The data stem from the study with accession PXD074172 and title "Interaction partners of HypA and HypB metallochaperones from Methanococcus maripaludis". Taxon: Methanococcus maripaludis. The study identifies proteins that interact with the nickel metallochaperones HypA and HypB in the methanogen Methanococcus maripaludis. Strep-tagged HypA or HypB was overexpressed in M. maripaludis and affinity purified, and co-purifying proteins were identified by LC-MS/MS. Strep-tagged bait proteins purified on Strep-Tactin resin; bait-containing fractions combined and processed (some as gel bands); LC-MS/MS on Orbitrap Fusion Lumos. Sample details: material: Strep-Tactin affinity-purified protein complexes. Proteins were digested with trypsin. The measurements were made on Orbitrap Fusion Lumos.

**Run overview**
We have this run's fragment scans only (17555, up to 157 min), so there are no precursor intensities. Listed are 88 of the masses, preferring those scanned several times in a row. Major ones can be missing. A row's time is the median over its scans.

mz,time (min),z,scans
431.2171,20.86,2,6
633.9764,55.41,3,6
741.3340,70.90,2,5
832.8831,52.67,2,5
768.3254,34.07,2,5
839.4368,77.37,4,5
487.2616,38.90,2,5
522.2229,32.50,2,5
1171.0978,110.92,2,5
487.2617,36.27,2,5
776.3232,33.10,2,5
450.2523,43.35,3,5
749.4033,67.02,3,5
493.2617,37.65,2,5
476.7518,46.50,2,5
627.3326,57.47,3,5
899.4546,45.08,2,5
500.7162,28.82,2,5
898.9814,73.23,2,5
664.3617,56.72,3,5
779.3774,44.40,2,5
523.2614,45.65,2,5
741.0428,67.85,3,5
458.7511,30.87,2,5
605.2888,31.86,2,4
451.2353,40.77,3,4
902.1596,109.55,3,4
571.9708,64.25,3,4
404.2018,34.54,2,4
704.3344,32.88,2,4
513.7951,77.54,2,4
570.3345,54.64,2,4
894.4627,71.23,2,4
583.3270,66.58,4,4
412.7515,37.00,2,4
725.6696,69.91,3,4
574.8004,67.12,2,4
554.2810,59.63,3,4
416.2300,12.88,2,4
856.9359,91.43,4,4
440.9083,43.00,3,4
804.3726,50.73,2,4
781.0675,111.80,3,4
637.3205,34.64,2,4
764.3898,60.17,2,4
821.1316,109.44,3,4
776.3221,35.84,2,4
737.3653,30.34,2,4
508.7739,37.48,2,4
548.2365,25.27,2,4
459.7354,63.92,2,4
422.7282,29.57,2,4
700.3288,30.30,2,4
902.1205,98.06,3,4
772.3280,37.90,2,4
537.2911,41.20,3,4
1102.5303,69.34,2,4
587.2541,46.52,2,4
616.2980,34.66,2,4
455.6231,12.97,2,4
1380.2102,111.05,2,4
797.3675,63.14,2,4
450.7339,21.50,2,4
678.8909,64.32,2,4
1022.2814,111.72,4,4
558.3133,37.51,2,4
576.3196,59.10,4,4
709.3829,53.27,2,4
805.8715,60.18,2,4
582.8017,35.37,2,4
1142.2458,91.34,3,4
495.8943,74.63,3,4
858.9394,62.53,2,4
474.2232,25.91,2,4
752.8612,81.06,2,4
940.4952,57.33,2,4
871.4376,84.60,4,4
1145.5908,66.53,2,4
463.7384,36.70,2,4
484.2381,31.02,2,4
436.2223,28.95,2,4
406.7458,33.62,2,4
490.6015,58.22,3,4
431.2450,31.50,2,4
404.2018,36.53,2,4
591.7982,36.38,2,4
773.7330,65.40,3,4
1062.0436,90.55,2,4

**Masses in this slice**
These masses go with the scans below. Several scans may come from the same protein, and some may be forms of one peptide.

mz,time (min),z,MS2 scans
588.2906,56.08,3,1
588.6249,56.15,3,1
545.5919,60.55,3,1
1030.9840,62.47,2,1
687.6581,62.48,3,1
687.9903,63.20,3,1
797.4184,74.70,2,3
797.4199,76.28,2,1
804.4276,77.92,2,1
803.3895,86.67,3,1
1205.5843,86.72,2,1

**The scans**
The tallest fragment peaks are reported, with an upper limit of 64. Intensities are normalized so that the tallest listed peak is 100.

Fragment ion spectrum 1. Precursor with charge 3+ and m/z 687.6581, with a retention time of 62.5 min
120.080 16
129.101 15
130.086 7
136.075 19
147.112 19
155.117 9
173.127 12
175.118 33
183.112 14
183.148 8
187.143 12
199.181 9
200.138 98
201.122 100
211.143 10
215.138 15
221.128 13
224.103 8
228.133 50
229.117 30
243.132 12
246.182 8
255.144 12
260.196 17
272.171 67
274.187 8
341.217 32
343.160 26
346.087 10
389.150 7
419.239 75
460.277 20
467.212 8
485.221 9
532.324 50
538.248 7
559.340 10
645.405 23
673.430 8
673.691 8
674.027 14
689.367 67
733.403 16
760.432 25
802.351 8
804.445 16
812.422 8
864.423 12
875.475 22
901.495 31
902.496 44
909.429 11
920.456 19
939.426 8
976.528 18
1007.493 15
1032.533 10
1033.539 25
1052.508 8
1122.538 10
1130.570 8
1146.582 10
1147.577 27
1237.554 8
Fragment annotation: 175.118 [y1], 272.171 [y2], 419.239 [y3], 532.324 [y4], 645.405 [y5], 760.432 [y6], 920.456 [y7], 1007.493 [y8], 228.133 [b2], 341.217 [b3], 255.144 [y2-NH3], 200.138 [a2], 389.150 [C[Carbamidomethyl]DI internal], 120.080 [immonium F]
Peptide matches:
* NLITDGPNDNSC[Carbamidomethyl]DIIFPR 99%

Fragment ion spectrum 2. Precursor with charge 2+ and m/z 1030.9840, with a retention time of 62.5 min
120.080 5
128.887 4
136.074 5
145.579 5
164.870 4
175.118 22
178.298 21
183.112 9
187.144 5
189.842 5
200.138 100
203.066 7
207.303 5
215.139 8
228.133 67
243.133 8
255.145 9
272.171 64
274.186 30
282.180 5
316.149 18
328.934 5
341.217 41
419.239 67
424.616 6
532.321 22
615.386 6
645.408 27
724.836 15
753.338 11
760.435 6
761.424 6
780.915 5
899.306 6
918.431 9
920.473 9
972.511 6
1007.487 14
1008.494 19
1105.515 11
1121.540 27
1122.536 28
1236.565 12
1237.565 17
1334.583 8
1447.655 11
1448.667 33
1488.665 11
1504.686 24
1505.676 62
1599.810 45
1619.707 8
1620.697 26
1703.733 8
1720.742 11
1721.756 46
The same neutral mass as scan 1, in a different charge state and at about the same time. Shared peaks include scan 1's y1, y2, y3, y4, y5, y6, y7 and y8.
Fragment annotation: 175.118 [y1], 272.171 [y2], 419.239 [y3], 532.321 [y4], 645.408 [y5], 760.435 [y6], 920.473 [y7], 1007.487 [y8], 1121.540 [y9], 1236.565 [y10], 1447.655 [y12], 1504.686 [y13], 1619.707 [y14], 1720.742 [y15], 228.133 [b2], 341.217 [b3], 255.145 [y2-NH3], 1703.733 [y15-NH3], 200.138 [a2], 187.144 [IT-CO internal], 215.139 [IT internal], 120.080 [immonium F], 1122.536 [y9+i], 1237.565 [y10+i]
Peptide matches:
* NLITDGPNDNSC[Carbamidomethyl]DIIFPR 99%

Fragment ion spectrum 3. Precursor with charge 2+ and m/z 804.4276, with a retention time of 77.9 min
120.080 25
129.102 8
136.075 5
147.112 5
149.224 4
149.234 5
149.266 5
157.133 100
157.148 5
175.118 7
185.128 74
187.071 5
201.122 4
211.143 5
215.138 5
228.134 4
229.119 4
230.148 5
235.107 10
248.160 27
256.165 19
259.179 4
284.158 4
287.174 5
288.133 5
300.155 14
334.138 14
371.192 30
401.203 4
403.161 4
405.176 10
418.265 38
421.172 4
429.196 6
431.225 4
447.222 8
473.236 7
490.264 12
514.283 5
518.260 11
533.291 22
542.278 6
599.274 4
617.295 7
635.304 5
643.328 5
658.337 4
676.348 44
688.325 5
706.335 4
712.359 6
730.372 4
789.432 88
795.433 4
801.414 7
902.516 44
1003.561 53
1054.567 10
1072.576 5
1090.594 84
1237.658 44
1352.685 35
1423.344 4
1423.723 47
Fragment annotation: 147.112 [y1], 248.160 [y2], 418.265 [y4], 533.291 [y5], 676.348 [y6], 789.432 [y7], 902.516 [y8], 1003.561 [y9], 1090.594 [y10], 1237.658 [y11], 1352.685 [y12], 1423.723 [y13], 712.359 [y13²⁺], 185.128 [b2], 256.165 [b3], 371.192 [b4], 518.260 [b5], 706.335 [b7], 129.102 [y1-H2O], 230.148 [y2-H2O], 658.337 [y6-H2O], 1072.576 [y10-H2O], 688.325 [b7-H2O], 801.414 [b8-H2O], 157.133 [a2], 490.264 [a5], 187.071 [AD internal], 215.138 [TI internal], 235.107 [FS internal], 300.155 [LAD internal], 334.138 [ADF internal], 421.172 [ADFS internal], 429.196 [LE[Methyl]DG internal], 447.222 [LADF internal], 120.080 [immonium F]
Peptide matches:
* ALADFSTILE[Methyl]DGITK 90%

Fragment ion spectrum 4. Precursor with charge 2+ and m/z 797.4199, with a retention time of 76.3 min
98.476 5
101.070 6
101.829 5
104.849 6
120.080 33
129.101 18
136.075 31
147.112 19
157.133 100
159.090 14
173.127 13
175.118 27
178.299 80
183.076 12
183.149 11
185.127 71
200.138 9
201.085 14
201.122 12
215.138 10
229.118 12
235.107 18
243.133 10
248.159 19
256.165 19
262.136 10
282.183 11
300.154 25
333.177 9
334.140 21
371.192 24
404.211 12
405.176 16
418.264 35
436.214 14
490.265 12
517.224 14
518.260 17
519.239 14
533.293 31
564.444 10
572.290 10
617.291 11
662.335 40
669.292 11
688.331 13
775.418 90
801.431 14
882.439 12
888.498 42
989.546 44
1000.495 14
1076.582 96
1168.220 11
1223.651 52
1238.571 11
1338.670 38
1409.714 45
Against scan 3, the neutral mass is about 14.02 Da lighter. Recurring here: that scan's b2, b3, b4, b5, y1, y2, y4 and y5. Shifted by that mass: scan 3's y6 to 662.335, y7 to 775.418, y8 to 888.498, y9 to 989.546, y10 to 1076.582.
Fragment annotation: 147.112 [y1], 248.159 [y2], 418.264 [y4], 533.293 [y5], 662.335 [y6], 775.418 [y7], 888.498 [y8], 989.546 [y9], 1076.582 [y10], 1223.651 [y11], 1338.670 [y12], 1409.714 [y13], 185.127 [b2], 256.165 [b3], 371.192 [b4], 518.260 [b5], 129.101 [y1-H2O], 688.331 [b7-H2O], 157.133 [a2], 490.265 [a5], 215.138 [TI internal], 235.107 [FS internal], 243.133 [LE internal], 300.154 [LAD internal], 334.140 [ADF internal], 120.080 [immonium F]
Peptide matches:
* ALADFSTILEDGITK 99%

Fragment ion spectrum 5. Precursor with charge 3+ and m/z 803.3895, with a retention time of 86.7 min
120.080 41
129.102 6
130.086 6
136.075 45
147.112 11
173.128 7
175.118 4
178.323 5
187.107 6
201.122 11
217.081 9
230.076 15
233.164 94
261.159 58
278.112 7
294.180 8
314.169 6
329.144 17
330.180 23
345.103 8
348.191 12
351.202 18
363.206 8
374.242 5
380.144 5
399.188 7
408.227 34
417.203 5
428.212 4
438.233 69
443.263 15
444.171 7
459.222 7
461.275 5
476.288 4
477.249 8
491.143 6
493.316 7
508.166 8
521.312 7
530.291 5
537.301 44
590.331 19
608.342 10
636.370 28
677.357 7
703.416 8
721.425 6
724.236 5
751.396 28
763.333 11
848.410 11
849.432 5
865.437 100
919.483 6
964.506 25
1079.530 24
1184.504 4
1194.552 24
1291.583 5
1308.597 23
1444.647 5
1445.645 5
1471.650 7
Fragment annotation: 147.112 [y1], 294.180 [y2], 351.202 [y3], 438.233 [y4], 537.301 [y5], 636.370 [y6], 751.396 [y7], 865.437 [y8], 964.506 [y9], 1079.530 [y10], 1194.552 [y11], 1308.597 [y12], 261.159 [b2], 408.227 [b3], 521.312 [b4], 608.342 [b5], 721.425 [b6], 1444.647 [b12], 129.102 [y1-H2O], 130.086 [y1-NH3], 848.410 [y8-NH3], 1291.583 [y12-NH3], 590.331 [b5-H2O], 703.416 [b6-H2O], 919.483 [b8-H2O], 233.164 [a2], 493.316 [a4], 173.128 [LS-CO internal], 187.107 [VS internal], 201.122 [LS internal], 217.081 [SE internal], 230.076 [ND internal], 278.112 [YN internal], 314.169 [DVV internal], 329.144 [DVN internal], 330.180 [FLS-H2O internal], 345.103 [NDD internal], 348.191 [FLS internal], 374.242 [IFL internal], 380.144 [SEY internal], 428.212 [VNDV internal], 444.171 [NDDV internal], 461.275 [IFLS internal], 508.166 [YNDD internal], 120.080 [immonium F], 136.075 [immonium Y], 1445.645 [b12+i]
Peptide matches:
* FIFLSLSEYNDDVNDVVSGFK 99%

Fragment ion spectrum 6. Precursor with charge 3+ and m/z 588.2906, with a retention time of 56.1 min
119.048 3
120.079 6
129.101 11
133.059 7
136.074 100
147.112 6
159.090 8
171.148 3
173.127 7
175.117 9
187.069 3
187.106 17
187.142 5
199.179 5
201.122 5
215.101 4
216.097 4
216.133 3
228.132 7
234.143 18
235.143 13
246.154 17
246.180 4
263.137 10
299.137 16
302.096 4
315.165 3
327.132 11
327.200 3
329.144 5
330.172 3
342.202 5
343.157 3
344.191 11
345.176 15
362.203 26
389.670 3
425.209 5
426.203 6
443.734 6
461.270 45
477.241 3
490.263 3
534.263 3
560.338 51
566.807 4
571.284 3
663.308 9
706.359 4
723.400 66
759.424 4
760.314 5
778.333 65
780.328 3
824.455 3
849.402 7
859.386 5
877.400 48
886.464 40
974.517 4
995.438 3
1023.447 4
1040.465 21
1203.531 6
Fragment annotation: 147.112 [y1], 234.143 [y2], 362.203 [y3], 461.270 [y4], 560.338 [y5], 723.400 [y6], 886.464 [y7], 443.734 [y7²⁺], 330.172 [b3], 477.241 [b4], 534.263 [b5], 663.308 [b6], 778.333 [b7], 389.670 [b7²⁺], 877.400 [b8], 1040.465 [b9], 1203.531 [b10], 129.101 [y1-H2O], 216.133 [y2-H2O], 344.191 [y3-H2O], 345.176 [y3-NH3], 760.314 [b7-H2O], 859.386 [b8-H2O], 1023.447 [b9-NH3], 849.402 [a8], 187.069 [GE internal], 187.106 [DV-CO internal], 215.101 [DV internal], 216.097 [QS internal], 228.132 [VQ internal], 235.143 [VY-CO internal], 263.137 [VY internal], 299.137 [YY-CO internal], 302.096 [GED internal], 315.165 [VQS internal], 327.132 [YY internal], 327.200 [VVQ internal], 426.203 [VYY internal], 490.263 [YVVQ internal], 120.079 [immonium F], 136.074 [immonium Y]
Peptide matches:
* KNSFGEDVYYVVQSK 99%

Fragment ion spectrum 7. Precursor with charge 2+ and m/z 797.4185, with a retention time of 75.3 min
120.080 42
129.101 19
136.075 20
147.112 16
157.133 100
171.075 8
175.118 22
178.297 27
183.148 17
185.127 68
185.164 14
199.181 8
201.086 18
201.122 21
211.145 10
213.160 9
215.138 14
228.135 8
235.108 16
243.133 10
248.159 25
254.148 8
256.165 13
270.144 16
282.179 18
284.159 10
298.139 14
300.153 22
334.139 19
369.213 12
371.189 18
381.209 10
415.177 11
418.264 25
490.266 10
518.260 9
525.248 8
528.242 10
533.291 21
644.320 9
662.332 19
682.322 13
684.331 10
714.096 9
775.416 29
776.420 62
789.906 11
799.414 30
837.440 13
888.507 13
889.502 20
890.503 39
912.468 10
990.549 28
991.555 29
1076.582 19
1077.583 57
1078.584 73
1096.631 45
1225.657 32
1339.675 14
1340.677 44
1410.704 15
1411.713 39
Same precursor as scan 4. Shared peaks include that scan's y1, y2, y4, y5, y6, y7, y8 and y10.
Fragment annotation: 147.112 [y1], 248.159 [y2], 418.264 [y4], 533.291 [y5], 662.332 [y6], 775.416 [y7], 888.507 [y8], 1076.582 [y10], 185.127 [b2], 256.165 [b3], 371.189 [b4], 518.260 [b5], 129.101 [y1-H2O], 644.320 [y6-H2O], 157.133 [a2], 490.266 [a5], 300.153 [LAD internal], 334.139 [ADF internal], 120.080 [immonium F]
Peptide matches:
* ALADFSTILEDGITK 99%

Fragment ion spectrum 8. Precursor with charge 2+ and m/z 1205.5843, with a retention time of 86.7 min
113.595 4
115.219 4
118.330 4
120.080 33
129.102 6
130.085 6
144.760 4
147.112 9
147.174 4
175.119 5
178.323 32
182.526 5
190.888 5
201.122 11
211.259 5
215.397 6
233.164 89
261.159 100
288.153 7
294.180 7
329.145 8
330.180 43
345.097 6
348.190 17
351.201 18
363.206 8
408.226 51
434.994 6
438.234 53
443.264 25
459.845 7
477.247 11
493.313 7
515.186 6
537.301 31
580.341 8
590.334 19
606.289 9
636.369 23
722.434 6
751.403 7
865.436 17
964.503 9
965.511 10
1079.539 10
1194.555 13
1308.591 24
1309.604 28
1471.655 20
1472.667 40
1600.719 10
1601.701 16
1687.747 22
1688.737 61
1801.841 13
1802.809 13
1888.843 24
Fragment annotation: 147.112 [y1], 294.180 [y2], 351.201 [y3], 438.234 [y4], 537.301 [y5], 636.369 [y6], 751.403 [y7], 865.436 [y8], 964.503 [y9], 1079.539 [y10], 1194.555 [y11], 1308.591 [y12], 1471.655 [y13], 1600.719 [y14], 1687.747 [y15], 261.159 [b2], 408.226 [b3], 129.102 [y1-H2O], 130.085 [y1-NH3], 590.334 [b5-H2O], 233.164 [a2], 201.122 [LS internal], 288.153 [SLS internal], 329.145 [DVN internal], 330.180 [FLS-H2O internal], 348.190 [FLS internal], 120.080 [immonium F], 965.511 [y9+i], 1309.604 [y12+i], 1472.667 [y13+i], 1688.737 [y15+i]
Peptide matches:
* FIFLSLSEYNDDVNDVVSGFK via the M+2 peak 98%

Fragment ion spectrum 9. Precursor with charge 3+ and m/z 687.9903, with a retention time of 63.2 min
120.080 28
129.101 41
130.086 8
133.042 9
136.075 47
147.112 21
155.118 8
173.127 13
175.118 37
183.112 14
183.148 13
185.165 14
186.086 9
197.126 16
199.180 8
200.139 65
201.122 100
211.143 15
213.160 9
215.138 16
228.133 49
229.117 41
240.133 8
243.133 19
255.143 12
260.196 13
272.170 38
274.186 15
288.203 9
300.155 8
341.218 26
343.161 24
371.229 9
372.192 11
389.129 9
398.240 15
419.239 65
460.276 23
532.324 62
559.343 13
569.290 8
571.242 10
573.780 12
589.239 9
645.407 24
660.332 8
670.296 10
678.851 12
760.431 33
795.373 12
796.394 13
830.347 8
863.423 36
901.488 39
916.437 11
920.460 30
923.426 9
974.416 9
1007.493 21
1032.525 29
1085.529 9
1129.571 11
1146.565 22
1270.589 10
Fragment annotation: 175.118 [y1], 272.170 [y2], 419.239 [y3], 532.324 [y4], 645.407 [y5], 760.431 [y6], 920.460 [y7], 1007.493 [y8], 228.133 [b2], 341.218 [b3], 255.143 [y2-NH3], 200.139 [a2], 120.080 [immonium F], 133.042 [immonium C(cam)]
Peptide matches:
* NLITDGPNDNSC[Carbamidomethyl]DIIFPR via the M+1 peak 75%
* NLITDGPN[Deamidated]DNSC[Carbamidomethyl]DIIFPR 15%
* NLITDGPNDN[Deamidated]SC[Carbamidomethyl]DIIFPR 10%
The extra dalton could be deamidation or an isotope peak.

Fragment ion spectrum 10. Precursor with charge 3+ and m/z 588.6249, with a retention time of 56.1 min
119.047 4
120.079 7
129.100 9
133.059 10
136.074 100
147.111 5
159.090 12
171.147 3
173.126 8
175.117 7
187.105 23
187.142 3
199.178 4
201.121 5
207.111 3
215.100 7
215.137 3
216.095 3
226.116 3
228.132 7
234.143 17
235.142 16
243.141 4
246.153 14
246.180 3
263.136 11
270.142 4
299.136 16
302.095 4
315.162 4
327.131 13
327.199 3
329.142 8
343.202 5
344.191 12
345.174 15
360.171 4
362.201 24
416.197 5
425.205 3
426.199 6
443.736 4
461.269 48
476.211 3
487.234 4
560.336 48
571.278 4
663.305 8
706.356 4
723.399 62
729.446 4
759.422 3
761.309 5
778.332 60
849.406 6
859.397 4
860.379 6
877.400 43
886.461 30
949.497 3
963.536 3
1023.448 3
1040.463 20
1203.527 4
Fragment annotation: 147.111 [y1], 234.143 [y2], 362.201 [y3], 461.269 [y4], 560.336 [y5], 723.399 [y6], 886.461 [y7], 443.736 [y7²⁺], 243.141 [b2], 663.305 [b6], 778.332 [b7], 877.400 [b8], 1040.463 [b9], 1203.527 [b10], 129.100 [y1-H2O], 344.191 [y3-H2O], 345.174 [y3-NH3], 226.116 [b2-NH3], 761.309 [b7-NH3], 859.397 [b8-H2O], 860.379 [b8-NH3], 849.406 [a8], 187.105 [DV-CO internal], 215.100 [DV internal], 216.095 [QS internal], 228.132 [VQ internal], 235.142 [VY-CO internal], 263.136 [VY internal], 299.136 [YY-CO internal], 302.095 [GED internal], 315.162 [VQS internal], 327.131 [YY internal], 327.199 [VVQ internal], 426.199 [VYY internal], 120.079 [immonium F], 136.074 [immonium Y]
Peptide matches:
* KNSFGEDVYYVVQSK via the M+1 peak 99%

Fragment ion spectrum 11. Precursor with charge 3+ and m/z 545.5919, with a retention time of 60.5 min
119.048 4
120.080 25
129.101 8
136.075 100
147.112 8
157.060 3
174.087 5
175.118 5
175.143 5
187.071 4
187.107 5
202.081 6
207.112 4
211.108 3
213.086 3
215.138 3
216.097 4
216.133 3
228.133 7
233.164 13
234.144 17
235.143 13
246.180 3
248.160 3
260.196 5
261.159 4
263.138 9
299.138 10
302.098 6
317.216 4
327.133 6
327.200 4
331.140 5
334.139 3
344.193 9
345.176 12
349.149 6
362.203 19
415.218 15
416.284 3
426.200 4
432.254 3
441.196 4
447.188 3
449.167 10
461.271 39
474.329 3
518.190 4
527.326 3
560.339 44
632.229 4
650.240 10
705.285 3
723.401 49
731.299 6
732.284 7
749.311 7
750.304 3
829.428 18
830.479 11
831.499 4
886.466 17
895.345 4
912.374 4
Relative to scan 6, the neutral mass is about 128.10 Da lighter. Shared peaks include that scan's y1, y2, y3, y4, y5, y6 and y7. Moved by the same mass: that scan's b3 to 202.081 (b2 here), b4 to 349.149 (b3 here), b7 to 650.240 (b6 here), b8 to 749.311 (b7 here), b9 to 912.374 (b8 here).
Fragment annotation: 147.112 [y1], 234.144 [y2], 362.203 [y3], 461.271 [y4], 560.339 [y5], 723.401 [y6], 886.466 [y7], 202.081 [b2], 349.149 [b3], 650.240 [b6], 749.311 [b7], 912.374 [b8], 129.101 [y1-H2O], 216.133 [y2-H2O], 344.193 [y3-H2O], 345.176 [y3-NH3], 331.140 [b3-H2O], 518.190 [b5-NH3], 632.229 [b6-H2O], 731.299 [b7-H2O], 732.284 [b7-NH3], 895.345 [b8-NH3], 174.087 [a2], 187.071 [GE internal], 216.097 [QS internal], 228.133 [VQ internal], 235.143 [VY-CO internal], 263.138 [VY internal], 299.138 [YY-CO internal], 302.098 [GED internal], 327.133 [YY internal], 327.200 [VVQ internal], 334.139 [FGE internal], 426.200 [VYY internal], 449.167 [FGED internal], 120.080 [immonium F], 136.075 [immonium Y]
Peptide matches:
* NSFGEDVYYVVQSK 99%

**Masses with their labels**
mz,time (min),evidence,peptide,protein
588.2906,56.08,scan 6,KNSFGEDVYYVVQSK,Abortive phage infection protein C-terminal domain-containing protein (Q6LZZ2)
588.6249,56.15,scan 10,KNSFGEDVYYVVQSK via the M+1 peak,Abortive phage infection protein C-terminal domain-containing protein (Q6LZZ2)
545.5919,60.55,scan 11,NSFGEDVYYVVQSK,Abortive phage infection protein C-terminal domain-containing protein (Q6LZZ2)
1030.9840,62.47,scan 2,NLITDGPNDNSC[Carbamidomethyl]DIIFPR,Abortive phage infection protein C-terminal domain-containing protein (Q6LZZ2)
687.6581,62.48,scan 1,NLITDGPNDNSC[Carbamidomethyl]DIIFPR,Abortive phage infection protein C-terminal domain-containing protein (Q6LZZ2)
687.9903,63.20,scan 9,NLITDGPNDNSC[Carbamidomethyl]DIIFPR via the M+1 peak (uncertain),Abortive phage infection protein C-terminal domain-containing protein (Q6LZZ2)
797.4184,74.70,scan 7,ALADFSTILEDGITK,Abortive phage infection protein C-terminal domain-containing protein (Q6LZZ2)
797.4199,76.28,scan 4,ALADFSTILEDGITK,Abortive phage infection protein C-terminal domain-containing protein (Q6LZZ2)
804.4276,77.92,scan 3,ALADFSTILE[Methyl]DGITK,Abortive phage infection protein C-terminal domain-containing protein (Q6LZZ2)
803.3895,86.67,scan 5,FIFLSLSEYNDDVNDVVSGFK,Abortive phage infection protein C-terminal domain-containing protein (Q6LZZ2)
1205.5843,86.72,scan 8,FIFLSLSEYNDDVNDVVSGFK via the M+2 peak,Abortive phage infection protein C-terminal domain-containing protein (Q6LZZ2)

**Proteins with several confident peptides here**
- Scans 1, 2, 3, 4, 5, 6, 7, 8, 9, 10 and 11: 5 peptides of Abortive phage infection protein C-terminal domain-containing protein (MMP0481, Q6LZZ2). These scans cover residues 57-89, 108-122 and 147-167 of its 650 residues.